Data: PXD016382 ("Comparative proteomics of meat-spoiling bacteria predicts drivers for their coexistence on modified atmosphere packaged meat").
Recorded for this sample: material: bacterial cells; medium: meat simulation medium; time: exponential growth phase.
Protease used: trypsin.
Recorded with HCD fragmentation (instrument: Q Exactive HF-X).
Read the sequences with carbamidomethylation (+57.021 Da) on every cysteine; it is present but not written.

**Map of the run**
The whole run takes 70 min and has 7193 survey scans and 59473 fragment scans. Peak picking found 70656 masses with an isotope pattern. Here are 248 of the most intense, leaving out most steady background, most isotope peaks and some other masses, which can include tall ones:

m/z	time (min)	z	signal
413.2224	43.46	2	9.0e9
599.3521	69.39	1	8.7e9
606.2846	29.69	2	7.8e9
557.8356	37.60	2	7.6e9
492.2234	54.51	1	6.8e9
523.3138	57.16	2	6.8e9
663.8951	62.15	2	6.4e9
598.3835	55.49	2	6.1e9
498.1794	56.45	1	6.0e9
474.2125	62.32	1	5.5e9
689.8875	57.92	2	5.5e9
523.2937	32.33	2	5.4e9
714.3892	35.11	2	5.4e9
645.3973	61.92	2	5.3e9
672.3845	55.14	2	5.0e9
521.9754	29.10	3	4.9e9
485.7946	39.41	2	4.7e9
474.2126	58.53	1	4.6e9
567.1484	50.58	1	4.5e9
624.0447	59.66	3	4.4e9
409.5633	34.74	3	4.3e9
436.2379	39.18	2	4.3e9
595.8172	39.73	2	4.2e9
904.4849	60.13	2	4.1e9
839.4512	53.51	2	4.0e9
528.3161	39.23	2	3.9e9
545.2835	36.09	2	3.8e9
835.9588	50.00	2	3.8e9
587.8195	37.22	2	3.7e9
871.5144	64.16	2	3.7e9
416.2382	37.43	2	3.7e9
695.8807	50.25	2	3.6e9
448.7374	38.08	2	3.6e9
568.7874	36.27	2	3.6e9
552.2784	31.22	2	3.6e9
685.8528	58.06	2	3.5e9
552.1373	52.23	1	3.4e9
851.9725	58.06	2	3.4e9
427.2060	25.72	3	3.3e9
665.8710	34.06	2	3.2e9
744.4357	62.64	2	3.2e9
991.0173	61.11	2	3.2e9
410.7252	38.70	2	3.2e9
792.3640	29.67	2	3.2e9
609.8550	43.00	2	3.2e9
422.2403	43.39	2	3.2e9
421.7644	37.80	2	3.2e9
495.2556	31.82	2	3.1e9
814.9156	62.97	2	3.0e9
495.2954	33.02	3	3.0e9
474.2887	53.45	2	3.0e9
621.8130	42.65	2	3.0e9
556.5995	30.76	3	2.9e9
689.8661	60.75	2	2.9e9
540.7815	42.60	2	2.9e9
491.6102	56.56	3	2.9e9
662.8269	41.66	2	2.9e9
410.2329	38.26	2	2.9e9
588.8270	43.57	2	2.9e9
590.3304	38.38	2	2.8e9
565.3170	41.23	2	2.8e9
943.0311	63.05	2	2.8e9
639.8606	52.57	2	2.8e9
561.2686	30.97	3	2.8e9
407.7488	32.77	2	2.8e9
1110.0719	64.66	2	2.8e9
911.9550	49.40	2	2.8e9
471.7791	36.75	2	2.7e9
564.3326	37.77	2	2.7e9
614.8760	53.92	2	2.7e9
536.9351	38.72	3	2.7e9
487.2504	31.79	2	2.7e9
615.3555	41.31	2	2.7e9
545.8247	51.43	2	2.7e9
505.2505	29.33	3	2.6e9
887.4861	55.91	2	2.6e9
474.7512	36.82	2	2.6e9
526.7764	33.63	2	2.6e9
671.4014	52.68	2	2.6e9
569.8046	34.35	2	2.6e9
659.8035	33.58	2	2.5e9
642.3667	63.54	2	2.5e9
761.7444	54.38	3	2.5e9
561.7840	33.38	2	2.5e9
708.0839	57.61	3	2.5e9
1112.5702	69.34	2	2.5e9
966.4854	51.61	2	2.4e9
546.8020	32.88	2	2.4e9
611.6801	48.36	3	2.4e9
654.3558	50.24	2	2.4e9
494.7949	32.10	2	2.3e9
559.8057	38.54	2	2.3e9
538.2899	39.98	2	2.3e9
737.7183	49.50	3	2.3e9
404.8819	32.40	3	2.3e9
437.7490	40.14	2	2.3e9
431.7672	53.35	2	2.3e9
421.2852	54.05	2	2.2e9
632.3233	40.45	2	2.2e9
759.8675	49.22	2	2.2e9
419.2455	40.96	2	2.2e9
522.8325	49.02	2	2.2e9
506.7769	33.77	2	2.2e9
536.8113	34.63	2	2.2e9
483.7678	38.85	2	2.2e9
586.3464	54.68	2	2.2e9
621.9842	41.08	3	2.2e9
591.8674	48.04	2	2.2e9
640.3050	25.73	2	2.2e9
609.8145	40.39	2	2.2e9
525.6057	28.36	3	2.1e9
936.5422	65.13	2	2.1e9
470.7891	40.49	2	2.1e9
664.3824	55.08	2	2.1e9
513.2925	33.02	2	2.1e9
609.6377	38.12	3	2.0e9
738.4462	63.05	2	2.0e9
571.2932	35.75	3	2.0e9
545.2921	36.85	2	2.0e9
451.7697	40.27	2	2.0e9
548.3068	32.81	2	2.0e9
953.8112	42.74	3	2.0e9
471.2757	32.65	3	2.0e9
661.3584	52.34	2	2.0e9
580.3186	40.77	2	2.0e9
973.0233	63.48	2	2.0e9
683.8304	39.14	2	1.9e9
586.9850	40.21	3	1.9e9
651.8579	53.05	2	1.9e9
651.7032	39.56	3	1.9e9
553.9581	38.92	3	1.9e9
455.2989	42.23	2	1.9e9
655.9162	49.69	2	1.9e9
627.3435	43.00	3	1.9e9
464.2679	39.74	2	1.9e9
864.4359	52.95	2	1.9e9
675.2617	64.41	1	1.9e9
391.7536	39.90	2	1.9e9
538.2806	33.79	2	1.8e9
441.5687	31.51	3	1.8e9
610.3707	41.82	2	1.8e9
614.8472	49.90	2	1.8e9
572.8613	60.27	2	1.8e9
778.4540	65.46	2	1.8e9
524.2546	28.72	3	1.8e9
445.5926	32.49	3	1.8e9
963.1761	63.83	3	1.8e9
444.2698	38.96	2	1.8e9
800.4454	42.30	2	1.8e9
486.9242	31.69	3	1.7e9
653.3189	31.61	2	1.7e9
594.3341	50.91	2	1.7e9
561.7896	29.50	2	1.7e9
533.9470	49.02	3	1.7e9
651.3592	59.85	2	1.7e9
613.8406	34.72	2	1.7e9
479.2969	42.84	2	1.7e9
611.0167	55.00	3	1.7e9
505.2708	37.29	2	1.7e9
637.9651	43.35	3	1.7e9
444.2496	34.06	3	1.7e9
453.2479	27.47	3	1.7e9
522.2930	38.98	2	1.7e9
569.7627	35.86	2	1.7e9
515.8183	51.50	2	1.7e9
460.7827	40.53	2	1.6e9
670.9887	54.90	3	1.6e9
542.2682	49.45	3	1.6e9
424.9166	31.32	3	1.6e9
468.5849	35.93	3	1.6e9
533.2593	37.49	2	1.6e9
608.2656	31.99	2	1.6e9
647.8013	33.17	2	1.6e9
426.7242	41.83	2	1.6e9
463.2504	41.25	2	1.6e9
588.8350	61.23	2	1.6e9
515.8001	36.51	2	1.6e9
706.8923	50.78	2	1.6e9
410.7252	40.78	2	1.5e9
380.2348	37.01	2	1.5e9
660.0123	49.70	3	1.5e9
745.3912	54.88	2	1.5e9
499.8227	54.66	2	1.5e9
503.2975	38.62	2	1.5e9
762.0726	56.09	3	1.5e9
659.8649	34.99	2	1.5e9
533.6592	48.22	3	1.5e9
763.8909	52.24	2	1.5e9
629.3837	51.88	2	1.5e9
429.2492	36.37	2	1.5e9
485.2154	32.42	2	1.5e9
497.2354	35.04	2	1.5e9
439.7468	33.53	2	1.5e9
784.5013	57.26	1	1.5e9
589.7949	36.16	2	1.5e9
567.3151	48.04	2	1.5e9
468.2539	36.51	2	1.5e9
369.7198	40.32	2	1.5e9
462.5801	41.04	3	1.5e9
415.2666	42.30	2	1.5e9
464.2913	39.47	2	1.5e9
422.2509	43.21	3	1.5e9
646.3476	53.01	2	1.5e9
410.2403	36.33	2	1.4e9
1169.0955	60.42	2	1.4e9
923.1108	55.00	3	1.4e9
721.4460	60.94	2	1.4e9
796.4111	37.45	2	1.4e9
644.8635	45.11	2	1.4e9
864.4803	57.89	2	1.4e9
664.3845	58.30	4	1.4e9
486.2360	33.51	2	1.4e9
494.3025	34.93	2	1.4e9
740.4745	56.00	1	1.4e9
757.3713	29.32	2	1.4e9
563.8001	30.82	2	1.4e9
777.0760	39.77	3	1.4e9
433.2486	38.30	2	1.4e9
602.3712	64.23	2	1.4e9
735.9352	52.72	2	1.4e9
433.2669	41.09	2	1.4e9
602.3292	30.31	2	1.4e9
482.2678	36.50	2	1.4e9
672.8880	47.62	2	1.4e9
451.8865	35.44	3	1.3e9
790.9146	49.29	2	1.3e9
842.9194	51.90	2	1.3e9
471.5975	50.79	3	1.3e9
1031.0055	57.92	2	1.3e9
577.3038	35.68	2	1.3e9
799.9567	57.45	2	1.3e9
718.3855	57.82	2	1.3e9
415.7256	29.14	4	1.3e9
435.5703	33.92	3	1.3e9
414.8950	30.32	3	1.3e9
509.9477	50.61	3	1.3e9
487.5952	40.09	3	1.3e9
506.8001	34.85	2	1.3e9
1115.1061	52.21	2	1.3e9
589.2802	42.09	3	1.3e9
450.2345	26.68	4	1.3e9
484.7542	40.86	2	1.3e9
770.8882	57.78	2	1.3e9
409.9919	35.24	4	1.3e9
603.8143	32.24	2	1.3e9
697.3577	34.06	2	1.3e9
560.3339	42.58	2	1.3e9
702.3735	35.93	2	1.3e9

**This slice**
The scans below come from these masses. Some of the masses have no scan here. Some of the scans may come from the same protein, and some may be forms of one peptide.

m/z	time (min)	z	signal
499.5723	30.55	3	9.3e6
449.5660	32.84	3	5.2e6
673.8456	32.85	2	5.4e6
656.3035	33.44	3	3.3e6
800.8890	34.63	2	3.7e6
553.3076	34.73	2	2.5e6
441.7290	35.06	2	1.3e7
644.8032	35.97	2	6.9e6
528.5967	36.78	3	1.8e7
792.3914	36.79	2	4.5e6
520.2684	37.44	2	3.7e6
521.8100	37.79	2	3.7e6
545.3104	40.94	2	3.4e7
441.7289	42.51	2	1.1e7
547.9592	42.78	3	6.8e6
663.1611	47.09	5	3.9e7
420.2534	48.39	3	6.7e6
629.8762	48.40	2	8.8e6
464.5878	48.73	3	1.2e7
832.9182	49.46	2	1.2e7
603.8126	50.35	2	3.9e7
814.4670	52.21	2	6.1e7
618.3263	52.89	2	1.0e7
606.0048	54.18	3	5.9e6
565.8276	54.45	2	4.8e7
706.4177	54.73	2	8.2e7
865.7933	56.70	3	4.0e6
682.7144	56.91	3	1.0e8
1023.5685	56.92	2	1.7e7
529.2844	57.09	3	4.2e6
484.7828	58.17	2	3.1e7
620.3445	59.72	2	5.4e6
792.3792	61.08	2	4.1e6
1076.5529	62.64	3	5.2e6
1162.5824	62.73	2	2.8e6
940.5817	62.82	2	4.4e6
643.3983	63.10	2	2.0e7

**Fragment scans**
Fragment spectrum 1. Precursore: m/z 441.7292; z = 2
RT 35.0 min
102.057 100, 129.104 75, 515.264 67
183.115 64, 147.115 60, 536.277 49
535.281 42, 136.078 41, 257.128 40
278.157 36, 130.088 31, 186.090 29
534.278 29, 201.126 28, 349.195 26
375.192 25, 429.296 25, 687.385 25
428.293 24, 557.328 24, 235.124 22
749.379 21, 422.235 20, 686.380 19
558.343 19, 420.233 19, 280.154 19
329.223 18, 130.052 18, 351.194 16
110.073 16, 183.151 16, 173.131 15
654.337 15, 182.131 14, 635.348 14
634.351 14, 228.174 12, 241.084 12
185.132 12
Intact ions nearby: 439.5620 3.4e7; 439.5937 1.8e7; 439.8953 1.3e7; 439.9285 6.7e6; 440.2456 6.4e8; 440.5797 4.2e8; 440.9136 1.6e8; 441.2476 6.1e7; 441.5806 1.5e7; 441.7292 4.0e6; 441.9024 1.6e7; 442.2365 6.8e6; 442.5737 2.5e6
Leading candidate: EVTCFVK (35%)
From: Thioesterase (CKN69_10420, A0A2R8A0F6), if the peptide is right
Peak identities: 147.115 [y1] | 654.337 [y5] | 130.088 [y1-NH3] | 102.057 [a1] | 201.126 [a2]

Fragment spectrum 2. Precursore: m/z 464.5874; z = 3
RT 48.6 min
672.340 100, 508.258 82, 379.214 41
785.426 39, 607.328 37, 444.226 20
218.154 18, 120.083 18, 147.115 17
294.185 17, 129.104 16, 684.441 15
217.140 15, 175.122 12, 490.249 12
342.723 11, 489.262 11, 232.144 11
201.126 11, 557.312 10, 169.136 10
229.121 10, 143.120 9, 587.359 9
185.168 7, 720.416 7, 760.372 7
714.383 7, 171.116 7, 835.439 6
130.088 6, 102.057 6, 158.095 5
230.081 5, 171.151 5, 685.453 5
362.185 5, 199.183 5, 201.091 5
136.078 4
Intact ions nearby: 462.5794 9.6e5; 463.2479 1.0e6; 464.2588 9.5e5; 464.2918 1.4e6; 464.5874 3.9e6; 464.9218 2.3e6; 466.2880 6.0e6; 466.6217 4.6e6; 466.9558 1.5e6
Leading candidate: RGETLDLVEFGR (99%)
From: Ribosomal RNA small subunit methyltransferase A (rsmA, A0A2R8A3H1)
Peak identities: 175.122 [y1] | 232.144 [y2] | 379.214 [y3] | 508.258 [y4] | 607.328 [y5] | 720.416 [y6] | 835.439 [y7] | 444.226 [b4] | 557.312 [b5] | 672.340 [b6] | 785.426 [b7] | 158.095 [y1-NH3] | 362.185 [y3-NH3] | 490.249 [y4-H2O] | 201.126 [internal LD-CO] | 229.121 [internal LD] | 102.057 [imm E] | 120.083 [imm F]

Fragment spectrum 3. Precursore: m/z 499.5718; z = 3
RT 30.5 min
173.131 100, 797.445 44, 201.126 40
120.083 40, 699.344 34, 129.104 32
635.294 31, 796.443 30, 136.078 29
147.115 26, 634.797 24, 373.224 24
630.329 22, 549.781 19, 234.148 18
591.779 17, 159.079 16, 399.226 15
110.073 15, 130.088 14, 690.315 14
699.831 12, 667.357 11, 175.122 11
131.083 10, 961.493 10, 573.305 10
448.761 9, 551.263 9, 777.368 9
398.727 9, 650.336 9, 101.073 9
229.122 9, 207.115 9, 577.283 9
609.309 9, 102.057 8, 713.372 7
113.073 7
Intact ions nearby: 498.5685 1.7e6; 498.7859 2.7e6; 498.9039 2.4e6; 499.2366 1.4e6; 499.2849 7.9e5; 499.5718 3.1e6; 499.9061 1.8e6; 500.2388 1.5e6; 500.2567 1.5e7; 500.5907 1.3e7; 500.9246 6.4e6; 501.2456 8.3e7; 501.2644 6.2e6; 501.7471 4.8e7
Leading candidate: VEDSSMEKEVESK (90%)
From: histidine kinase (CKN69_05535, A0A7Z8G4L7)
Peak identities: 147.115 [y1] | 234.148 [y2] | 577.283 [y10++] | 634.797 [y11++] | 229.122 [b2] | 129.104 [y1-H2O] | 130.088 [y1-NH3] | 690.315 [y12-H2O++] | 201.126 [a2] | 102.057 [imm E] | 635.294 [y11++ M+1]

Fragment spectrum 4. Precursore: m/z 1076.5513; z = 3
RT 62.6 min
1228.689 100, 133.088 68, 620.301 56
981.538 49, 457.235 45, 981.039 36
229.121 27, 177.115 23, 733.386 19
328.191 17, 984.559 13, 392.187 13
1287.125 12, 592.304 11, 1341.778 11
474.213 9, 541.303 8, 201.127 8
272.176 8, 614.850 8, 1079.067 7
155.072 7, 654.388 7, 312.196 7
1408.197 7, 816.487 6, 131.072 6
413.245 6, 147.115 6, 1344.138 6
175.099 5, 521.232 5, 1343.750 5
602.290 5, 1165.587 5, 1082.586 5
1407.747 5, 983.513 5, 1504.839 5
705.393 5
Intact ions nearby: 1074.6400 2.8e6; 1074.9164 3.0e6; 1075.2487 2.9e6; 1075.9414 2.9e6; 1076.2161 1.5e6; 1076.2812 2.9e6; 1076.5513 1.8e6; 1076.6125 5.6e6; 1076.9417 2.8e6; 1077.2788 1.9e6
Leading candidate: TPLTGAIGWTELLNETELNSEQHEFIQR as its M+1 isotope (45%) / TPLTGAIGWTELLN[+0.9840]ETELNSEQHEFIQR (5%)
Either deamidation, or the instrument picked a heavier isotope.
From: histidine kinase (CKN69_05535, A0A7Z8G4L7), if the peptide is right
Peak identities, assuming the first: 1165.587 [y19++] | 1287.125 [y21++] | 312.196 [b3] | 413.245 [b4] | 541.303 [b6] | 654.388 [b7]

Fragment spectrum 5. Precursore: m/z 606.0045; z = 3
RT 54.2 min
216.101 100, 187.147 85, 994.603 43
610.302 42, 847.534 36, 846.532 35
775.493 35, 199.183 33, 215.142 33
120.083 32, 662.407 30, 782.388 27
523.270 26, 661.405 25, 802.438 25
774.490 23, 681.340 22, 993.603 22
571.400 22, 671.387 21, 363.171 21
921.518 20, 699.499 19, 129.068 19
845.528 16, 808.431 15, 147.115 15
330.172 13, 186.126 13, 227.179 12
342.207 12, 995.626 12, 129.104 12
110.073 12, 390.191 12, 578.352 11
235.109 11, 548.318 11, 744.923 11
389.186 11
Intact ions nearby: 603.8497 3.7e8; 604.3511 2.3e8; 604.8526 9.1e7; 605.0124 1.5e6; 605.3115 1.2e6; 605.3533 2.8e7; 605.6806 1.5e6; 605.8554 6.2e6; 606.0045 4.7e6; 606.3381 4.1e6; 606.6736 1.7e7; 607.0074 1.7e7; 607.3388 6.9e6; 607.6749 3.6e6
Leading candidate: LTEVDHLLITASGGSFR (90%)
From: 1-deoxy-D-xylulose 5-phosphate reductoisomerase (dxr, A0A7Z8CXP3)
Peak identities: 523.270 [y5] | 610.302 [y6] | 681.340 [y7] | 782.388 [y8] | 215.142 [b2] | 808.431 [b7] | 921.518 [b8] | 187.147 [a2] | 216.101 [internal ASG] | 330.172 [internal TEV] | 110.073 [imm H] | 120.083 [imm F]

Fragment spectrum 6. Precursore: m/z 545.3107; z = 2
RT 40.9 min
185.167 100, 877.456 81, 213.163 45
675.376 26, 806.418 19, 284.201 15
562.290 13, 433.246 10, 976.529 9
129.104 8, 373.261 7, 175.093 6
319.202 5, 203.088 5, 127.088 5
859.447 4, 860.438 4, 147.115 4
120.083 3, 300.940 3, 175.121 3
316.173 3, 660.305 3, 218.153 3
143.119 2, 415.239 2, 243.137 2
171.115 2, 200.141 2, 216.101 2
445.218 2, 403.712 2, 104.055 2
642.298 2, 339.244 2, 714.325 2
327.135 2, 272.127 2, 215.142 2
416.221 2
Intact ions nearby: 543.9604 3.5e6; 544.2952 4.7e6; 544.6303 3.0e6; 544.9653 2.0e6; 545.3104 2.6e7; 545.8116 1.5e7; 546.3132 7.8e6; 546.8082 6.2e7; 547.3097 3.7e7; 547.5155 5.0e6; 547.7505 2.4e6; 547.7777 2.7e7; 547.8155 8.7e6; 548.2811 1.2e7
Leading candidate: LVAMLENTAK (99%)
From: Thioesterase (CKN69_10420, A0A2R8A0F6)
Peak identities: 147.115 [y1] | 218.153 [y2] | 319.202 [y3] | 433.246 [y4] | 562.290 [y5] | 675.376 [y6] | 806.418 [y7] | 403.712 [y7++] | 877.456 [y8] | 976.529 [y9] | 213.163 [b2] | 284.201 [b3] | 415.239 [b4] | 129.104 [y1-H2O] | 200.141 [y2-H2O] | 416.221 [y4-NH3] | 859.447 [y8-H2O] | 860.438 [y8-NH3] | 185.167 [a2] | 143.119 [internal VA-CO] | 171.115 [internal VA] | 175.093 [internal AM-CO] | 203.088 [internal AM] | 215.142 [internal LE-CO] | 216.101 [internal NT] | 243.137 [internal LE] | 316.173 [internal AML] | 445.218 [internal AMLE] | 104.055 [imm M]

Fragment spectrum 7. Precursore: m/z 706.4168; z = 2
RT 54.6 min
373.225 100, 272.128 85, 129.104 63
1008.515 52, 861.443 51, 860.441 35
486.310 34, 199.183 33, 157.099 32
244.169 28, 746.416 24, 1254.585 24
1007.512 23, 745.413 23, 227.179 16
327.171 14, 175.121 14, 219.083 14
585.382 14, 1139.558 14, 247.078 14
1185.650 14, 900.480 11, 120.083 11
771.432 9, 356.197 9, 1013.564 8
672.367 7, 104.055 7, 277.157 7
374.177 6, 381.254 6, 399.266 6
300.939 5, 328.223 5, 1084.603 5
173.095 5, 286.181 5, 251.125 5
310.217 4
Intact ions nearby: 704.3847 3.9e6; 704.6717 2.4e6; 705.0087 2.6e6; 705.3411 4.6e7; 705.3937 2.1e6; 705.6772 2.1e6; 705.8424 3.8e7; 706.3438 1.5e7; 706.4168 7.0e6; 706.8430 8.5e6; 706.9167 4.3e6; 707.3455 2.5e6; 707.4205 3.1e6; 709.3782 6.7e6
Leading candidate: LITALEVAEIDPK (99%)
From: Ribosomal RNA small subunit methyltransferase A (rsmA, A0A2R8A3H1)
Peak identities: 244.169 [y2] | 672.367 [y6] | 771.432 [y7] | 900.480 [y8] | 1013.564 [y9] | 1084.603 [y10] | 1185.650 [y11] | 227.179 [b2] | 399.266 [b4] | 129.104 [y1-H2O] | 310.217 [b3-H2O] | 381.254 [b4-H2O] | 199.183 [a2]

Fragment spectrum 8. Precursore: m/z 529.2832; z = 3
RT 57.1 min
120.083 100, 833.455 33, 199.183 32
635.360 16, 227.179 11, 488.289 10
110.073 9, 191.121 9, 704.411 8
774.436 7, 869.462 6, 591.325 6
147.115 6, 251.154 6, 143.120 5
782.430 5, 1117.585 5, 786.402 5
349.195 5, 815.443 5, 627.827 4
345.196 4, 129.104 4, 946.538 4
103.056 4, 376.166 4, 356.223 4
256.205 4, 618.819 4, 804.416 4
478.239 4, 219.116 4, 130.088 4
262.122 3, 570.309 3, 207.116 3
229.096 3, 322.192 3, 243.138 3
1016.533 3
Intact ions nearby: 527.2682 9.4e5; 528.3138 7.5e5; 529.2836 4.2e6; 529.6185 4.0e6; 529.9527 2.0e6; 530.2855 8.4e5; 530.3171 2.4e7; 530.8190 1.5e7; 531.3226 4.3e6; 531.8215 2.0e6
Leading candidate: FAIHTFSFFNNIK (99%)
From: 1-deoxy-D-xylulose 5-phosphate reductoisomerase (dxr, A0A7Z8CXP3)
Peak identities: 147.115 [y1] | 488.289 [y4] | 635.360 [y5] | 782.430 [y6] | 869.462 [y7] | 1016.533 [y8] | 1117.585 [y9] | 627.827 [y10++] | 219.116 [b2] | 570.309 [b5] | 804.416 [b7] | 129.104 [y1-H2O] | 130.088 [y1-NH3] | 618.819 [y10-H2O++] | 786.402 [b7-H2O] | 191.121 [a2] | 229.096 [internal NN] | 251.154 [internal IH] | 262.122 [internal FN] | 322.192 [internal AIH] | 376.166 [internal FNN] | 110.073 [imm H] | 120.083 [imm F]

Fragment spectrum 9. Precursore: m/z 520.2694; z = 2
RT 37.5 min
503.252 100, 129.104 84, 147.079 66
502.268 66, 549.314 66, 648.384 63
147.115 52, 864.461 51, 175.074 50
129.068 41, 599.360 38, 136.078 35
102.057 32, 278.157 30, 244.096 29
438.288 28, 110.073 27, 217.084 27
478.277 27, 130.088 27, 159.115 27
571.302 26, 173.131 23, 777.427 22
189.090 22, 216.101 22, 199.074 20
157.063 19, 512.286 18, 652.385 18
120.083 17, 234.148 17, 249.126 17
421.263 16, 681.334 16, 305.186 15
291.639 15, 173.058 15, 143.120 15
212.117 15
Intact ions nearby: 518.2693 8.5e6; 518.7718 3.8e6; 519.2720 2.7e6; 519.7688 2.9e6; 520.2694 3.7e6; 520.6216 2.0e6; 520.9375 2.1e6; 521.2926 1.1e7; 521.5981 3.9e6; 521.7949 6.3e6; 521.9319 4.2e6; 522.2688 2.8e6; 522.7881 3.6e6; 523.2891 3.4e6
Leading candidate: SSSEVASIMK as its M+1 isotope (99%)
From: Glycosyl hydrolase family 8 (CKN69_04595, A0A7Z8D0F1)
Peak identities: 147.115 [y1] | 278.157 [y2] | 478.277 [y4] | 549.314 [y5] | 648.384 [y6] | 777.427 [y7] | 864.461 [y8] | 175.074 [b2] | 129.104 [y1-H2O] | 130.088 [y1-NH3] | 157.063 [b2-H2O] | 244.096 [b3-H2O] | 147.079 [a2] | 102.057 [imm E]

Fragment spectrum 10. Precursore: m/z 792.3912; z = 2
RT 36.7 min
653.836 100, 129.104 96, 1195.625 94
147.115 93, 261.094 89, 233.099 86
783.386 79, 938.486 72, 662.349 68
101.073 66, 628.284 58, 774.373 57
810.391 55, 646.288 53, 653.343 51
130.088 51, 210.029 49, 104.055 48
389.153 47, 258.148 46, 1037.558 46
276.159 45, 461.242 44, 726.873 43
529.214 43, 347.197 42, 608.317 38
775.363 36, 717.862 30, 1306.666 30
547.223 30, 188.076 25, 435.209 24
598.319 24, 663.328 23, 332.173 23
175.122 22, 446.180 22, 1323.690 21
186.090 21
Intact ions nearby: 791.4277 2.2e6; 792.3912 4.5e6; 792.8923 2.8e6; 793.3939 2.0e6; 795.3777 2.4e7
Leading candidate: MEQGTVKWFNSEK (99%)
From: Cold-shock protein (RAK27_16310, A0AAW9K9G6)
Peak identities: 147.115 [y1] | 276.159 [y2] | 810.391 [y6] | 938.486 [y7] | 1037.558 [y8] | 1195.625 [y10] | 598.319 [y10++] | 1323.690 [y11] | 662.349 [y11++] | 726.873 [y12++] | 261.094 [b2] | 389.153 [b3] | 446.180 [b4] | 547.223 [b5] | 646.288 [b6] | 129.104 [y1-H2O] | 130.088 [y1-NH3] | 258.148 [y2-H2O] | 1306.666 [y11-NH3] | 653.343 [y11-H2O++] | 653.836 [y11-NH3++] | 717.862 [y12-H2O++] | 529.214 [b5-H2O] | 628.284 [b6-H2O] | 233.099 [a2] | 783.386 [p-H2O++] | 186.090 [internal QG] | 101.073 [imm Q] | 104.055 [imm M]

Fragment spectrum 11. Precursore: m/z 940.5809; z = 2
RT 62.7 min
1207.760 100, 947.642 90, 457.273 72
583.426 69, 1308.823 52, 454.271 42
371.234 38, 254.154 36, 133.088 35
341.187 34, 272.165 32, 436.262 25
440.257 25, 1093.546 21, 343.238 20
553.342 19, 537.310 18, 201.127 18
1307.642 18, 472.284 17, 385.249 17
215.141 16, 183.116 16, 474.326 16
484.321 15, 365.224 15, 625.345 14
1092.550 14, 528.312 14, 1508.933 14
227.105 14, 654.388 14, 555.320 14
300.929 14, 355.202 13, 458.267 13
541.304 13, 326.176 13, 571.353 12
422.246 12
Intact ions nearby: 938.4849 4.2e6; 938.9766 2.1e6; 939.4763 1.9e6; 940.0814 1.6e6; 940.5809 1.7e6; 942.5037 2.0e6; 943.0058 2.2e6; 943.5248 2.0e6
Leading candidate: ISAVTVTPYPPGIPLILK as its M+1 isotope (90%)
From: Lysine decarboxylase (CKN69_07390, A0A7Z8CZQ2)
Peak identities: 583.426 [y5] | 947.642 [y9] | 474.326 [y9++] | 1207.760 [y11] | 1308.823 [y12] | 1508.933 [y14] | 201.127 [b2] | 272.165 [b3] | 371.234 [b4] | 472.284 [b5] | 571.353 [b6] | 183.116 [b2-H2O] | 254.154 [b3-H2O] | 454.271 [b5-H2O] | 553.342 [b6-H2O] | 654.388 [b7-H2O] | 343.238 [a4] | 365.224 [internal PPGI] | 625.345 [internal PYPPGI]

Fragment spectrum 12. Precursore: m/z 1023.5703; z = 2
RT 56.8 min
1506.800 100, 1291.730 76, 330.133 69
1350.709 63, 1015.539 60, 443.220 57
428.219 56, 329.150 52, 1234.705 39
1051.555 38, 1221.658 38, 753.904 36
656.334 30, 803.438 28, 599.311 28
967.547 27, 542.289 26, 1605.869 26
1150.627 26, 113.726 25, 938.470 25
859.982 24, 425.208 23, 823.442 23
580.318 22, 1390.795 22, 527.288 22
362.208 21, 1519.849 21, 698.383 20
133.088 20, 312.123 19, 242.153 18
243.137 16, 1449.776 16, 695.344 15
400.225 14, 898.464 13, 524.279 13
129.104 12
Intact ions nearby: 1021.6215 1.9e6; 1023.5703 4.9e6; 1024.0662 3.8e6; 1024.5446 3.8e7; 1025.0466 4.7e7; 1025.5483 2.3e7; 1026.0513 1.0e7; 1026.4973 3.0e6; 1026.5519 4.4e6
Leading candidate: DVNVVEVGPGIGALTEHLAR (90%)
From: Ribosomal RNA small subunit methyltransferase A (rsmA, A0A2R8A3H1)
Peak identities: 967.547 [y9] | 1234.705 [y12] | 1291.730 [y13] | 1390.795 [y14] | 1519.849 [y15] | 329.150 [b3] | 428.219 [b4] | 527.288 [b5] | 656.334 [b6] | 312.123 [b3-NH3] | 400.225 [a4] | 242.153 [internal IGA]
Another precursor seems to contribute: EAELVGVEAVIDKDFASQK, 2+, precursor 1024.55. Ions: 330.133 [b3] | 362.208 [y3] | 443.220 [b4] | 542.289 [b5] | 580.318 [y5] | 599.311 [b6] | 695.344 [y6] | 698.383 [b7] | 823.442 [y7] | 898.464 [b9] | 938.470 [y8] | 1051.555 [y9] | 1150.627 [y10] | 1221.658 [y11] | 1350.709 [y12] | 1449.776 [y13] | 1506.800 [y14] | 1605.869 [y15]

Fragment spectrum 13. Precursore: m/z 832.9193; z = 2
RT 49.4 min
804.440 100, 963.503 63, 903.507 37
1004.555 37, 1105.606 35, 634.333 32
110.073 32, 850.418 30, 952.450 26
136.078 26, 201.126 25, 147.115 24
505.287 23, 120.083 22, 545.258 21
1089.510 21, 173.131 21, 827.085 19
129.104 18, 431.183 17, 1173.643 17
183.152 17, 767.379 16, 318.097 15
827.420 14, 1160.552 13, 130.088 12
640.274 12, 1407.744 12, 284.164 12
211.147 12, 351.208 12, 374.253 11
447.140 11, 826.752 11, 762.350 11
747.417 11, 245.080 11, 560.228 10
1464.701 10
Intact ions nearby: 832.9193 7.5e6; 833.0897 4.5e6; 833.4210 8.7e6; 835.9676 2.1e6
Leading candidate: LSDDETTVGIEMNLK (99%)
From: Thioesterase (CKN69_10420, A0A2R8A0F6)
Peak identities: 147.115 [y1] | 505.287 [y4] | 634.333 [y5] | 747.417 [y6] | 804.440 [y7] | 903.507 [y8] | 1004.555 [y9] | 1105.606 [y10] | 1464.701 [y13] | 201.126 [b2] | 431.183 [b4] | 560.228 [b5] | 1160.552 [b11] | 129.104 [y1-H2O] | 130.088 [y1-NH3] | 173.131 [a2] | 245.080 [internal DE] | 318.097 [internal SDD] | 447.140 [internal SDDE]

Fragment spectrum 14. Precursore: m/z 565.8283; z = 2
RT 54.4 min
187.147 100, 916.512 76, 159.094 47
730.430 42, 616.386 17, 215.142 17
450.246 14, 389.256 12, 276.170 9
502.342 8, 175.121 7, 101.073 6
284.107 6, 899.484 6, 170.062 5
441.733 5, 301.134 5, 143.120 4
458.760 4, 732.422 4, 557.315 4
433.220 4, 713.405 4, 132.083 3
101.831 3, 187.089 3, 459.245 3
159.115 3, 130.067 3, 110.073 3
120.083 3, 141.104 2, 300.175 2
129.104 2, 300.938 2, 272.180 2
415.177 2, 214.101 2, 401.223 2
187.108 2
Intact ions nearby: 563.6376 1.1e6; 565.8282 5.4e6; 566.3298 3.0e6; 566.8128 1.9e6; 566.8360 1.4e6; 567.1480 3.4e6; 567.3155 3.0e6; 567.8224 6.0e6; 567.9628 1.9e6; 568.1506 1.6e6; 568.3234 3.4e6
Leading candidate: TLWNNLLTR (99%)
From: Ribosomal RNA small subunit methyltransferase A (rsmA, A0A2R8A3H1)
Peak identities: 175.121 [y1] | 276.170 [y2] | 389.256 [y3] | 502.342 [y4] | 616.386 [y5] | 730.430 [y6] | 916.512 [y7] | 458.760 [y7++] | 215.142 [b2] | 401.223 [b3] | 713.405 [y6-NH3] | 899.484 [y7-NH3] | 450.246 [y7-NH3++] | 187.147 [a2] | 557.315 [p-NH3++] | 272.180 [internal LW-CO] | 300.175 [internal LW] | 301.134 [internal WN] | 415.177 [internal WNN] | 159.094 [imm W]

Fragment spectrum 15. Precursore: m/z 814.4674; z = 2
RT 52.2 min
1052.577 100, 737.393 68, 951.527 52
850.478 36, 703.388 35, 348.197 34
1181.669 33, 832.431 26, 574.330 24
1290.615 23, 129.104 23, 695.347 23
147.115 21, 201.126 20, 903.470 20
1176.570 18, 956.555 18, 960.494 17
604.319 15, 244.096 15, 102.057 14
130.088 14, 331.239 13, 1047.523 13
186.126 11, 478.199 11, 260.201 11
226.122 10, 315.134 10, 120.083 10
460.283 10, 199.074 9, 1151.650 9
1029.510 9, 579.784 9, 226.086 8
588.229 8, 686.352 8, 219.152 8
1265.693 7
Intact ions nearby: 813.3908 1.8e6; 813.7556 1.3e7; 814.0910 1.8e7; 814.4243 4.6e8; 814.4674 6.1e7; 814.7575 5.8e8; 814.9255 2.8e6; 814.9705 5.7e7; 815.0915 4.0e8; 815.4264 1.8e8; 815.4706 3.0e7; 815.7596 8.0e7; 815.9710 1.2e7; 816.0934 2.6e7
Leading candidate: TVFVPQPNVDSAIIK (90%)
From: Ribosomal RNA small subunit methyltransferase A (rsmA, A0A2R8A3H1)
Peak identities: 147.115 [y1] | 260.201 [y2] | 956.555 [y9] | 1181.669 [y11] | 201.126 [b2] | 348.197 [b3] | 129.104 [y1-H2O] | 130.088 [y1-NH3] | 120.083 [imm F]

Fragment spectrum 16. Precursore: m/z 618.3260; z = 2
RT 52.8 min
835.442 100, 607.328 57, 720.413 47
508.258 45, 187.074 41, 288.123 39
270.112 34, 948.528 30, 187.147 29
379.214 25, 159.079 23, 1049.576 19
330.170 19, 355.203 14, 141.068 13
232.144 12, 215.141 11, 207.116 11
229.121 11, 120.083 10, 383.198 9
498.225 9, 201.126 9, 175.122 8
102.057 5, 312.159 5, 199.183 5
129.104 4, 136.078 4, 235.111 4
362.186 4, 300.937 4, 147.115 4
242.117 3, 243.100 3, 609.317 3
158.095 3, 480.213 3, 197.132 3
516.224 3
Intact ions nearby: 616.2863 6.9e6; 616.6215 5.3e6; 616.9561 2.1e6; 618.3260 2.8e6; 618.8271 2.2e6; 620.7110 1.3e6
Relative to scan 2, the neutral mass is about 156.10 Da lighter. Recurring here: that scan's y1, y2, y3, y4, y5, y6 and y7. Shifted by that mass: that scan's b4 to 288.123 (b3 here).
Leading candidate: GETLDLVEFGR (99%)
From: Ribosomal RNA small subunit methyltransferase A (rsmA, A0A2R8A3H1)
Peak identities: 175.122 [y1] | 232.144 [y2] | 379.214 [y3] | 508.258 [y4] | 607.328 [y5] | 720.413 [y6] | 835.442 [y7] | 948.528 [y8] | 1049.576 [y9] | 187.074 [b2] | 288.123 [b3] | 158.095 [y1-NH3] | 362.186 [y3-NH3] | 270.112 [b3-H2O] | 383.198 [b4-H2O] | 498.225 [b5-H2O] | 159.079 [a2] | 609.317 [p-H2O++] | 187.147 [internal TL-CO] | 197.132 [internal TL-H2O] | 201.126 [internal LD-CO] | 215.141 [internal TL] | 229.121 [internal LD] | 312.159 [internal TLD-H2O] | 330.170 [internal TLD] | 102.057 [imm E] | 120.083 [imm F]

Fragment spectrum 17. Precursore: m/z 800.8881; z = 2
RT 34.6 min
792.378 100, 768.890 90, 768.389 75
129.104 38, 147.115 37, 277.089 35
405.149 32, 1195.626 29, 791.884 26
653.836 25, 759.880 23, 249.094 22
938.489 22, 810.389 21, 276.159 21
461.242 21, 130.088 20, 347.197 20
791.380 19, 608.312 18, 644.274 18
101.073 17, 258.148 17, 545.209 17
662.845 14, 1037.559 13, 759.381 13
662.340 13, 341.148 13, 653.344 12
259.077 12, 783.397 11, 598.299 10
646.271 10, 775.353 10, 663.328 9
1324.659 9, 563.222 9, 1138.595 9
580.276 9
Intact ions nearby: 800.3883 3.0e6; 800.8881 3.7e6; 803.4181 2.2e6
Leading candidate: M[+15.9949]EQGTVKWFNSEK as its M+1 isotope (99%)
From: Cold-shock protein (RAK27_16310, A0AAW9K9G6)
Peak identities: 147.115 [y1] | 276.159 [y2] | 810.389 [y6] | 938.489 [y7] | 1037.559 [y8] | 1138.595 [y9] | 1195.626 [y10] | 662.340 [y11++] | 277.089 [b2] | 405.149 [b3] | 563.222 [b5] | 129.104 [y1-H2O] | 130.088 [y1-NH3] | 258.148 [y2-H2O] | 792.378 [y6-H2O] | 653.344 [y11-H2O++] | 653.836 [y11-NH3++] | 259.077 [b2-H2O] | 341.148 [b3-CH4SO] | 545.209 [b5-H2O] | 644.274 [b6-H2O] | 249.094 [a2] | 768.389 [p-CH4SO++] | 791.380 [p-H2O++] | 791.884 [p-NH3++] | 101.073 [imm Q] | 662.845 [y11++ M+1] | 768.890 [p-CH4SO++ M+1]

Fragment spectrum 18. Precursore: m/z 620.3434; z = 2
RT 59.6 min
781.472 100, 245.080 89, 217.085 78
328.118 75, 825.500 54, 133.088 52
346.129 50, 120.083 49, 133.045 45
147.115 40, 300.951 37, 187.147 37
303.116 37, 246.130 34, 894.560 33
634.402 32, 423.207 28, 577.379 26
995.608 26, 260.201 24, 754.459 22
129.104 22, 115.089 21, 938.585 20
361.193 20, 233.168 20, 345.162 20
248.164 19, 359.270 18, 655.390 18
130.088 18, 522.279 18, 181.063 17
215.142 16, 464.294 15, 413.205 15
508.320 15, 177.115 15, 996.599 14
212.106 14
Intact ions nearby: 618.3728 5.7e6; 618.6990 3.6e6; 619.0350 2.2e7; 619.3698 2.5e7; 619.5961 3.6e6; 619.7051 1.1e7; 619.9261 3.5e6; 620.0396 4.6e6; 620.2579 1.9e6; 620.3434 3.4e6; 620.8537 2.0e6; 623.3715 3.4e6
Leading candidate: DETIFFQVIK (99%)
From: Ribosomal RNA small subunit methyltransferase A (rsmA, A0A2R8A3H1)
Peak identities: 147.115 [y1] | 260.201 [y2] | 359.270 [y3] | 634.402 [y5] | 781.472 [y6] | 894.560 [y7] | 995.608 [y8] | 245.080 [b2] | 346.129 [b3] | 129.104 [y1-H2O] | 130.088 [y1-NH3] | 328.118 [b3-H2O] | 217.085 [a2] | 187.147 [internal TI-CO] | 215.142 [internal TI] | 423.207 [internal FFQ] | 522.279 [internal FFQV] | 120.083 [imm F]

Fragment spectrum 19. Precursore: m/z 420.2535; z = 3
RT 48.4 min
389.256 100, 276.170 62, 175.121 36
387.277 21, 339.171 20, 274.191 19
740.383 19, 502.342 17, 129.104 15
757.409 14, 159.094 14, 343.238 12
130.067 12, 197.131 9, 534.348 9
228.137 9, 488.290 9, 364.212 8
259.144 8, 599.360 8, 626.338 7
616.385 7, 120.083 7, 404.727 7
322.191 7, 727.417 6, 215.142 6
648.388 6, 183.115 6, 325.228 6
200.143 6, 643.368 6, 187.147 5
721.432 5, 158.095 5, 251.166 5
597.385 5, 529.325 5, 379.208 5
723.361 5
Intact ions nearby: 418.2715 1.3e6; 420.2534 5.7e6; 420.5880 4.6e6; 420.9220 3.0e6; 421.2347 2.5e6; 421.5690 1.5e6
Compared with scan 14, this peptide measures about 128.10 Da heavier. Recurring here: scan 14's y1, y2, y3, y4 and y5. Moved by the same mass: scan 14's b2 to 343.238 (b3 here), b3 to 529.325 (b4 here).
Leading candidate: KTLWNNLLTR (99%)
From: Ribosomal RNA small subunit methyltransferase A (rsmA, A0A2R8A3H1)
Peak identities: 175.121 [y1] | 276.170 [y2] | 389.256 [y3] | 502.342 [y4] | 616.385 [y5] | 343.238 [b3] | 529.325 [b4] | 643.368 [b5] | 757.409 [b6] | 379.208 [b6++] | 158.095 [y1-NH3] | 259.144 [y2-NH3] | 599.360 [y5-NH3] | 325.228 [b3-H2O] | 626.338 [b5-NH3] | 740.383 [b6-NH3] | 187.147 [internal TL-CO] | 197.131 [internal TL-H2O] | 200.143 [internal NL-CO] | 215.142 [internal TL] | 228.137 [internal NL] | 159.094 [imm W]

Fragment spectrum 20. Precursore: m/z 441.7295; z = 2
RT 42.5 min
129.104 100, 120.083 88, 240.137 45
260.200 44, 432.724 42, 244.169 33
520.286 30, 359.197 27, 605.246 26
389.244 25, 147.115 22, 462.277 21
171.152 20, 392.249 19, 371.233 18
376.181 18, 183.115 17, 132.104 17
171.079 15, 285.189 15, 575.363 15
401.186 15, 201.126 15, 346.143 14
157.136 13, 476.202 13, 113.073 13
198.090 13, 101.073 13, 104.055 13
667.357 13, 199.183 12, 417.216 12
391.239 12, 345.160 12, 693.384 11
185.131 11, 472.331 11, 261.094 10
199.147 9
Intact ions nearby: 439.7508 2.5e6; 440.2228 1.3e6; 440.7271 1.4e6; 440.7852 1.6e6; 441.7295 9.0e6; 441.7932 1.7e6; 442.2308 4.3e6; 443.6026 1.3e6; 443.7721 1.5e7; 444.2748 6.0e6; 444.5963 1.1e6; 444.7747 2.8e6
Leading candidate: QSFMEKI (99%)
From: Thioesterase (CKN69_10420, A0A2R8A0F6)
Peak identities: 132.104 [y1] | 260.200 [y2] | 389.244 [y3] | 520.286 [y4] | 667.357 [y5] | 376.181 [b6++] | 371.233 [y3-H2O] | 198.090 [b2-H2O] | 345.160 [b3-H2O] | 346.143 [b3-NH3] | 476.202 [b4-H2O] | 605.246 [b5-H2O] | 101.073 [a1] | 432.724 [p-H2O++] | 261.094 [internal ME] | 104.055 [imm M] | 120.083 [imm F]

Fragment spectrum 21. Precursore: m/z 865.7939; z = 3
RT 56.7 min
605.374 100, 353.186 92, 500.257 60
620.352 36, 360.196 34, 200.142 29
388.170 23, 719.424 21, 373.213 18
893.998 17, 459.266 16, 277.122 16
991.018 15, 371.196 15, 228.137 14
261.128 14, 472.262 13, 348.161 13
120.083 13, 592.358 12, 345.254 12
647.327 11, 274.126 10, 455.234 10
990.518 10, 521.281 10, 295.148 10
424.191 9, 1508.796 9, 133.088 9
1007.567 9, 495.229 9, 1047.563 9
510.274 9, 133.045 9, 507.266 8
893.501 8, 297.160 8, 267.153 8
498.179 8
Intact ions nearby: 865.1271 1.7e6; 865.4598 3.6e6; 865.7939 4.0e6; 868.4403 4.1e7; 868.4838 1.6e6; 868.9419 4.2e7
Leading candidate: NICLLGATGSVGEN[+0.9840]TVDVVLAHPEK as its M+1 isotope (35%) / NICLLGATGSVGENTVDVVLAHPEK as its M+2 isotope (25%)
Either deamidation, or the instrument picked a heavier isotope.
From: 1-deoxy-D-xylulose 5-phosphate reductoisomerase (dxr, A0A7Z8CXP3), if the peptide is right
Peak identities, assuming the first: 373.213 [y3] | 510.274 [y4] | 1007.567 [y9] | 991.018 [y20++] | 1047.563 [y21++] | 228.137 [b2] | 388.170 [b3] | 200.142 [a2] | 133.045 [imm C(cam)]

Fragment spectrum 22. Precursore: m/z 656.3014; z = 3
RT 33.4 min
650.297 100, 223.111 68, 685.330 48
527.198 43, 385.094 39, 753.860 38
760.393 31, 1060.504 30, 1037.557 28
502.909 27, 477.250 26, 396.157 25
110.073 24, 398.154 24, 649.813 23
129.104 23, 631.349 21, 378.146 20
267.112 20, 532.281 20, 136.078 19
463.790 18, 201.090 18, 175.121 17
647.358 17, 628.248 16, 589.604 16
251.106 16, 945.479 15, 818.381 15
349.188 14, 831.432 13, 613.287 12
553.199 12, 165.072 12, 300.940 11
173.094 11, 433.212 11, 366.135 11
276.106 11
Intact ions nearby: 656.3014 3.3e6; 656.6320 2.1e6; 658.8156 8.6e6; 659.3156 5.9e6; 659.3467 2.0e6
Leading candidate: EAMEHATEDLYRGDSSR (99%)
From: histidine kinase (CKN69_05535, A0A7Z8G4L7)
Peak identities: 175.121 [y1] | 349.188 [y3] | 477.250 [y8++] | 649.813 [y11++] | 685.330 [y12++] | 753.860 [y13++] | 818.381 [y14++] | 589.604 [y15+++] | 613.287 [y16+++] | 201.090 [b2] | 173.094 [a2] | 650.297 [p-H2O+++] | 398.154 [internal MEH] | 110.073 [imm H] | 136.078 [imm Y]
Another precursor seems to contribute: SYDNAEVVEER, 2+, precursor 655.81. Ions: 251.106 [b2] | 366.135 [b3] | 433.212 [y3] | 532.281 [y4] | 631.349 [y5] | 760.393 [y6] | 831.432 [y7] | 945.479 [y8] | 1060.504 [y9]

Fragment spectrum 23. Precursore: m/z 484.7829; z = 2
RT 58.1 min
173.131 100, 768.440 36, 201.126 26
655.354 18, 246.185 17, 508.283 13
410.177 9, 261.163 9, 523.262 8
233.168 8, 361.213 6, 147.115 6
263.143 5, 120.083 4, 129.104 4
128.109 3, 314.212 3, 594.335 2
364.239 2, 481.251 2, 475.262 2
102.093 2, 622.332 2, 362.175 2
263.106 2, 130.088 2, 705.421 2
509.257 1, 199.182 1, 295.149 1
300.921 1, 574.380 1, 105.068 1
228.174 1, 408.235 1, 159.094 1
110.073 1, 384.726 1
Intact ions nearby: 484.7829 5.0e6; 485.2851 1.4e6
Leading candidate: SILFFDVK (99%)
From: Thioesterase (CKN69_10420, A0A2R8A0F6)
Peak identities: 147.115 [y1] | 246.185 [y2] | 361.213 [y3] | 508.283 [y4] | 655.354 [y5] | 768.440 [y6] | 384.726 [y6++] | 201.126 [b2] | 314.212 [b3] | 129.104 [y1-H2O] | 130.088 [y1-NH3] | 228.174 [y2-H2O] | 173.131 [a2] | 233.168 [internal LF-CO] | 261.163 [internal LF] | 263.106 [internal FD] | 295.149 [internal FF] | 362.175 [internal FDV] | 408.235 [internal LFF] | 410.177 [internal FFD] | 523.262 [internal LFFD] | 120.083 [imm F]

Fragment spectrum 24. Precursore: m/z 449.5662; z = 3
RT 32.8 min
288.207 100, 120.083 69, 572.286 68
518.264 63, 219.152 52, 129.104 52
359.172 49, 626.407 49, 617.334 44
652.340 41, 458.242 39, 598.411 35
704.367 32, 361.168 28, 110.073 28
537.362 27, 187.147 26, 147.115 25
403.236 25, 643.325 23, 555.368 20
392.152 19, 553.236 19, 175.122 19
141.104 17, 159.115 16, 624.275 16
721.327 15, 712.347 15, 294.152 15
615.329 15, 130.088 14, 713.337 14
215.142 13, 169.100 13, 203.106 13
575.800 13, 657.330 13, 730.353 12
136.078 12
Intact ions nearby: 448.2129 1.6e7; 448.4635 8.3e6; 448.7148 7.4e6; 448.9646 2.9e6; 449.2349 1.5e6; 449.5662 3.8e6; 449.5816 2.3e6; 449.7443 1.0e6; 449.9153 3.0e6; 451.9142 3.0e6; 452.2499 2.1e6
Leading candidate: RSDVNASVDDLR (99%)
From: Glycosyl hydrolase family 8 (CKN69_04595, A0A7Z8D0F1)
Peak identities: 175.122 [y1] | 288.207 [y2] | 403.236 [y3] | 518.264 [y4] | 617.334 [y5] | 704.367 [y6] | 359.172 [b3] | 458.242 [b4] | 572.286 [b5] | 643.325 [b6] | 730.353 [b7] | 712.347 [b7-H2O] | 713.337 [b7-NH3] | 615.329 [a6]
Another precursor seems to contribute: RVVISAPASGDM[+15.9949]K, 3+, precursor 449.58. Ions: 147.115 [y1] | 294.152 [y2] | 553.236 [y5] | 555.368 [b5] | 624.275 [y6] | 626.407 [b6] | 721.327 [y7]

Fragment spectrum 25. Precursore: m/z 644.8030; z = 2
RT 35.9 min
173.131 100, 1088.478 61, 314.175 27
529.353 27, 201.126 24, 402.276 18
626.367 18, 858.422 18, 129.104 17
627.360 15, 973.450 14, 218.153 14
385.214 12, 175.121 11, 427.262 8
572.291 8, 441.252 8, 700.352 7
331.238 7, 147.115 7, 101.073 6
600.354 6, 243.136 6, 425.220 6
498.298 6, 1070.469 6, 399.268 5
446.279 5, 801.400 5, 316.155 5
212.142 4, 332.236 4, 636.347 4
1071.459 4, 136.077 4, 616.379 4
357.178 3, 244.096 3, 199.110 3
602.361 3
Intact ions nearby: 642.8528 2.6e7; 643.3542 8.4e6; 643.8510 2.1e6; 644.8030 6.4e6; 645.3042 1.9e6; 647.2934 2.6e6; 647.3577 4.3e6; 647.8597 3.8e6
Leading candidate: TVDDGTQFSYR (99%)
From: Glycosyl hydrolase family 8 (CKN69_04595, A0A7Z8D0F1)
Peak identities: 175.121 [y1] | 425.220 [y3] | 572.291 [y4] | 700.352 [y5] | 801.400 [y6] | 858.422 [y7] | 973.450 [y8] | 1088.478 [y9] | 201.126 [b2] | 316.155 [b3] | 1070.469 [y9-H2O] | 1071.459 [y9-NH3] | 173.131 [a2] | 101.073 [imm Q] | 136.077 [imm Y]

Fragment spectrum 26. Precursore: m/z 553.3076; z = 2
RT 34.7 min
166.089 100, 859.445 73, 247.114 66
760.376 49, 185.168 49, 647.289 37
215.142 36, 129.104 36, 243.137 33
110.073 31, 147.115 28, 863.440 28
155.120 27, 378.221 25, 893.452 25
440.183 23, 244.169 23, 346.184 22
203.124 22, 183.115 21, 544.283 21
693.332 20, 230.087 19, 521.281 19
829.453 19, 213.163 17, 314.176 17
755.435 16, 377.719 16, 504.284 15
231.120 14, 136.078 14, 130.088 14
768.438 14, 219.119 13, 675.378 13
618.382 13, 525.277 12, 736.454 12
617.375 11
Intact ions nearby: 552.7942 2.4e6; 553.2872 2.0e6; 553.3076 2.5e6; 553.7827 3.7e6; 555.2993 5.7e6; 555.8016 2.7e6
Compared with scan 6, the neutral mass is about 15.99 Da heavier. Shared peaks include that scan's b2, y1 and y6. Shifted by that mass: scan 6's y8 to 893.452.
Leading candidate: LVAM[+15.9949]LENTAK (90%)
From: Thioesterase (CKN69_10420, A0A2R8A0F6)
Peak identities: 147.115 [y1] | 675.378 [y6] | 893.452 [y8] | 213.163 [b2] | 130.088 [y1-NH3] | 185.168 [a2]

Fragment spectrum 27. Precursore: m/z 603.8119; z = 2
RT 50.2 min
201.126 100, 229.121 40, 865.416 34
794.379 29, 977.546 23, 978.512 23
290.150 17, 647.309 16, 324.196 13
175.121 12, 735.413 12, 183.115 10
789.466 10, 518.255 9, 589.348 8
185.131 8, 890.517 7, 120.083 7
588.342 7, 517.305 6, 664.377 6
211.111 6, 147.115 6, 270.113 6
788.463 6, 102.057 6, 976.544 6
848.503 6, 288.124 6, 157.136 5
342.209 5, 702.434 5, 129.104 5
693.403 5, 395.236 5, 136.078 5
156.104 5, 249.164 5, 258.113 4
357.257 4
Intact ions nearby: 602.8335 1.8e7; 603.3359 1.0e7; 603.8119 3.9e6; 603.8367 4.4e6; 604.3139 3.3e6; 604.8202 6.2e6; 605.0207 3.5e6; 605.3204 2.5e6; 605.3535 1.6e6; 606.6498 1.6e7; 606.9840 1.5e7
Leading candidate: EVIAFEIDDR (99%)
From: Ribosomal RNA small subunit methyltransferase A (rsmA, A0A2R8A3H1)
Peak identities: 175.121 [y1] | 290.150 [y2] | 647.309 [y5] | 794.379 [y6] | 865.416 [y7] | 978.512 [y8] | 229.121 [b2] | 342.209 [b3] | 211.111 [b2-H2O] | 324.196 [b3-H2O] | 395.236 [b4-H2O] | 102.057 [a1] | 201.126 [a2] | 157.136 [internal IA-CO] | 185.131 [internal IA] | 120.083 [imm F]
Another precursor seems to contribute: DISTSLAADALK, 2+, precursor 602.83. Ions: 147.115 [y1] | 517.305 [y5] | 588.342 [y6] | 788.463 [y8] | 976.544 [y10]

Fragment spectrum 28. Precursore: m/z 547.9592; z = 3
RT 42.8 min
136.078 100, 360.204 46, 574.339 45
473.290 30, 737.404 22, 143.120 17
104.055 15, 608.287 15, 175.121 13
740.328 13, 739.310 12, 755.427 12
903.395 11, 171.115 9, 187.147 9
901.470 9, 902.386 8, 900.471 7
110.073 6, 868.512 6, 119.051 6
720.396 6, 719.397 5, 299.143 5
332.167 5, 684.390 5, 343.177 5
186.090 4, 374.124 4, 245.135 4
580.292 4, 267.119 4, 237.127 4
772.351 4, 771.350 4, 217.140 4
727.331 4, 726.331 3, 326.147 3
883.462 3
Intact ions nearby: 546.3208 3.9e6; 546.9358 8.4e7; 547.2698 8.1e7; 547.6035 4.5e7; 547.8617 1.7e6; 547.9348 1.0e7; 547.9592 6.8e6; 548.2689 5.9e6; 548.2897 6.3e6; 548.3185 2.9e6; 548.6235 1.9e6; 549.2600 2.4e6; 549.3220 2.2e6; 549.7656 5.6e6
Leading candidate: AVVDEEMIATGTHIR (90%)
From: Thioesterase (CKN69_10420, A0A2R8A0F6)
Peak identities: 175.121 [y1] | 684.390 [y6] | 755.427 [y7] | 868.512 [y8] | 171.115 [b2] | 143.120 [a2] | 374.124 [internal DEE] | 104.055 [imm M] | 110.073 [imm H]
Another precursor seems to contribute: GQHDGLMYYTIGQR, 3+, precursor 546.94. Ions: 186.090 [b2] | 360.204 [y3] | 473.290 [y4] | 574.339 [y5] | 608.287 [b6] | 737.404 [y6] | 900.471 [y7]

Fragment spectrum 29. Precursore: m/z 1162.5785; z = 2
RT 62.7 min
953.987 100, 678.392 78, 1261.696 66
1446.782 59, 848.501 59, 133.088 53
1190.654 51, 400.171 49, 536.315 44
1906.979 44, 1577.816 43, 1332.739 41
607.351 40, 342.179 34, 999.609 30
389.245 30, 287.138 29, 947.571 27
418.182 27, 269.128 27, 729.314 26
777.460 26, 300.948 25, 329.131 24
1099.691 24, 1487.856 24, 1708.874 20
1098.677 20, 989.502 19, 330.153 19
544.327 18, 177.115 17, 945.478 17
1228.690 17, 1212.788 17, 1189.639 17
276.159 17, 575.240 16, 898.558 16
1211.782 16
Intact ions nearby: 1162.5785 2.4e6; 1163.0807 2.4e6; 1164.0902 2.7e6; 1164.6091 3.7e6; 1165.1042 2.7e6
Leading candidate: MGGTAPTMMNAANEVAVAAFLEK (99%)
From: 1-deoxy-D-xylulose 5-phosphate reductoisomerase (dxr, A0A7Z8CXP3)
Peak identities: 276.159 [y2] | 389.245 [y3] | 536.315 [y4] | 607.351 [y5] | 678.392 [y6] | 777.460 [y7] | 848.501 [y8] | 947.571 [y9] | 1190.654 [y11] | 1261.696 [y12] | 1332.739 [y13] | 1446.782 [y14] | 1577.816 [y15] | 1708.874 [y16] | 1906.979 [y18] | 953.987 [y18++] | 989.502 [y19++] | 418.182 [b5] | 945.478 [y18-NH3++] | 329.131 [b4-H2O] | 400.171 [b5-H2O] | 729.314 [b8-H2O] | 287.138 [internal GGTA] | 330.153 [internal PTM] | 575.240 [internal PTMMN]

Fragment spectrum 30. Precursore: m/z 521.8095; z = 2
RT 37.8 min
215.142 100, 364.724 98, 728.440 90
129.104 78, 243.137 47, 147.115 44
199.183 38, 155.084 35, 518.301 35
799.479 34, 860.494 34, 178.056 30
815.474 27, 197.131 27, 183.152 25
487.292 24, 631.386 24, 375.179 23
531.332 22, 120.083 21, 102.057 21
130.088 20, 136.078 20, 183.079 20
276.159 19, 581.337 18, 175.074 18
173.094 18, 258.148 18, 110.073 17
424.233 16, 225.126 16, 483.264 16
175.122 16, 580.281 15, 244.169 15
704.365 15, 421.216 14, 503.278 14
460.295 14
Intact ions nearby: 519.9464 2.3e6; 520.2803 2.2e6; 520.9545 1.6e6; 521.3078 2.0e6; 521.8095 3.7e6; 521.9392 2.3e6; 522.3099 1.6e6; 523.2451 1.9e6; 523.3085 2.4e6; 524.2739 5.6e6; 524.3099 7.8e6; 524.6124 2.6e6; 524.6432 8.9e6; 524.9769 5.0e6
Leading candidate: ELAPINSAVK as its M+1 isotope (99%)
From: histidine kinase (CKN69_05535, A0A7Z8G4L7)
Peak identities: 147.115 [y1] | 518.301 [y5] | 631.386 [y6] | 728.440 [y7] | 364.724 [y7++] | 799.479 [y8] | 243.137 [b2] | 129.104 [y1-H2O] | 130.088 [y1-NH3] | 225.126 [b2-H2O] | 102.057 [a1] | 215.142 [a2] | 258.148 [internal SAV] | 483.264 [internal PINSA]

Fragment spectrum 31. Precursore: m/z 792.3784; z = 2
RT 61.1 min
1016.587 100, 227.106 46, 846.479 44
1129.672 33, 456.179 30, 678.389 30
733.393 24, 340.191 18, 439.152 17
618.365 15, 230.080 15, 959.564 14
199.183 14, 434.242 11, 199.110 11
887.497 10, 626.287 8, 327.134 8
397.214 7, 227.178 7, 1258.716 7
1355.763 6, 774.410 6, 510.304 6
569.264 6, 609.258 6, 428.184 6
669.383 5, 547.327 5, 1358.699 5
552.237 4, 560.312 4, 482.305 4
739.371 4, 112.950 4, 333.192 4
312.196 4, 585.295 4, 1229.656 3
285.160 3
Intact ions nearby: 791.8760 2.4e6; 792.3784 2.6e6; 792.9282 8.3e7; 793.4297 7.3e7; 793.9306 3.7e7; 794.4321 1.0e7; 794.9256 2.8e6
Leading candidate: not identified

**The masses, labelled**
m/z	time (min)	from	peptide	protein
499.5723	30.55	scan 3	VEDSSMEKEVESK	histidine kinase (A0A7Z8G4L7)
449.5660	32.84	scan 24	RSDVNASVDDLR	Glycosyl hydrolase family 8 (A0A7Z8D0F1)
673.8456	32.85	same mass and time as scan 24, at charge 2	RSDVNASVDDLR	Glycosyl hydrolase family 8 (A0A7Z8D0F1)
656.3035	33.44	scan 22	EAMEHATEDLYRGDSSR	histidine kinase (A0A7Z8G4L7)
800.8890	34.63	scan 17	M[+15.9949]EQGTVKWFNSEK as its M+1 isotope	Cold-shock protein (A0AAW9K9G6)
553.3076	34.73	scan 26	LVAM[+15.9949]LENTAK	Thioesterase (A0A2R8A0F6)
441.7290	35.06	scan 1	EVTCFVK (only a guess)	Thioesterase (A0A2R8A0F6), if the peptide is right
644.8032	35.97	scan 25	TVDDGTQFSYR	Glycosyl hydrolase family 8 (A0A7Z8D0F1)
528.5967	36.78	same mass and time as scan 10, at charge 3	MEQGTVKWFNSEK	Cold-shock protein (A0AAW9K9G6)
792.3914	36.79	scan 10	MEQGTVKWFNSEK	Cold-shock protein (A0AAW9K9G6)
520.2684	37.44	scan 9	SSSEVASIMK as its M+1 isotope	Glycosyl hydrolase family 8 (A0A7Z8D0F1)
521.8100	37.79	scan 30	ELAPINSAVK as its M+1 isotope	histidine kinase (A0A7Z8G4L7)
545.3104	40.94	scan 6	LVAMLENTAK	Thioesterase (A0A2R8A0F6)
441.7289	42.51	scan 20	QSFMEKI	Thioesterase (A0A2R8A0F6)
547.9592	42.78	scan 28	AVVDEEMIATGTHIR	Thioesterase (A0A2R8A0F6)
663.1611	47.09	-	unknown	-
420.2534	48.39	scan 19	KTLWNNLLTR	rsmA
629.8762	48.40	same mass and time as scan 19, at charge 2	KTLWNNLLTR	rsmA
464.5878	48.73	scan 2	RGETLDLVEFGR	rsmA
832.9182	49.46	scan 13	LSDDETTVGIEMNLK	Thioesterase (A0A2R8A0F6)
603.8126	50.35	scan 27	EVIAFEIDDR	rsmA
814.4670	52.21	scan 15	TVFVPQPNVDSAIIK	rsmA
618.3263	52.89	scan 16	GETLDLVEFGR	rsmA
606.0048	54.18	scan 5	LTEVDHLLITASGGSFR	dxr
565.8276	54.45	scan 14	TLWNNLLTR	rsmA
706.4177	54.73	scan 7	LITALEVAEIDPK	rsmA
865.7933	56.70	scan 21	NICLLGATGSVGEN[+0.9840]TVDVVLAHPEK as its M+1 isotope (only a guess)	dxr, if the peptide is right
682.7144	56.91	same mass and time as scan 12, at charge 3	DVNVVEVGPGIGALTEHLAR	rsmA
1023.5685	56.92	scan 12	DVNVVEVGPGIGALTEHLAR	rsmA
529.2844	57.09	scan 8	FAIHTFSFFNNIK	dxr
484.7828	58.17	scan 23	SILFFDVK	Thioesterase (A0A2R8A0F6)
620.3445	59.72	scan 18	DETIFFQVIK	rsmA
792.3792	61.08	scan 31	unknown	-
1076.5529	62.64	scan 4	TPLTGAIGWTELLNETELNSEQHEFIQR as its M+1 isotope (only a guess)	histidine kinase (A0A7Z8G4L7), if the peptide is right
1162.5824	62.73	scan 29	MGGTAPTMMNAANEVAVAAFLEK	dxr
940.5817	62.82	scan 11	ISAVTVTPYPPGIPLILK as its M+1 isotope	Lysine decarboxylase (A0A7Z8CZQ2)
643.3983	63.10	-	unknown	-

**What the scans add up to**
- Scans 2, 7, 12, 14, 15, 16, 18, 19 and 27: 9 peptides of Ribosomal RNA small subunit methyltransferase A (rsmA, A0A2R8A3H1). These scans cover residues 52-71, 75-84, 196-210, 223-232, 240-249, 260-272 and 274-285 of its 296 residues.
- Scans 3, 22 and 30: 3 peptides of histidine kinase (CKN69_05535, A0A7Z8G4L7). These scans cover residues 62-74, 151-160 and 367-383 of its 426 residues. Scan 4 may belong here too.
- Scans 5, 8 and 29: 3 peptides of 1-deoxy-D-xylulose 5-phosphate reductoisomerase (dxr, A0A7Z8CXP3). These scans cover residues 28-40, 161-177 and 314-336 of its 381 residues. Scan 21 may belong here too.
- Scans 6, 13, 20, 23, 26 and 28: 5 peptides of Thioesterase (CKN69_10420, A0A2R8A0F6). These scans cover residues 33-42, 49-63, 86-108 and 114-120 of its 120 residues. Scan 1 may belong here too.
- Scans 9, 24 and 25: 3 peptides of Glycosyl hydrolase family 8 (CKN69_04595, A0A7Z8D0F1). These scans cover residues 37-46, 132-142 and 150-161 of its 387 residues.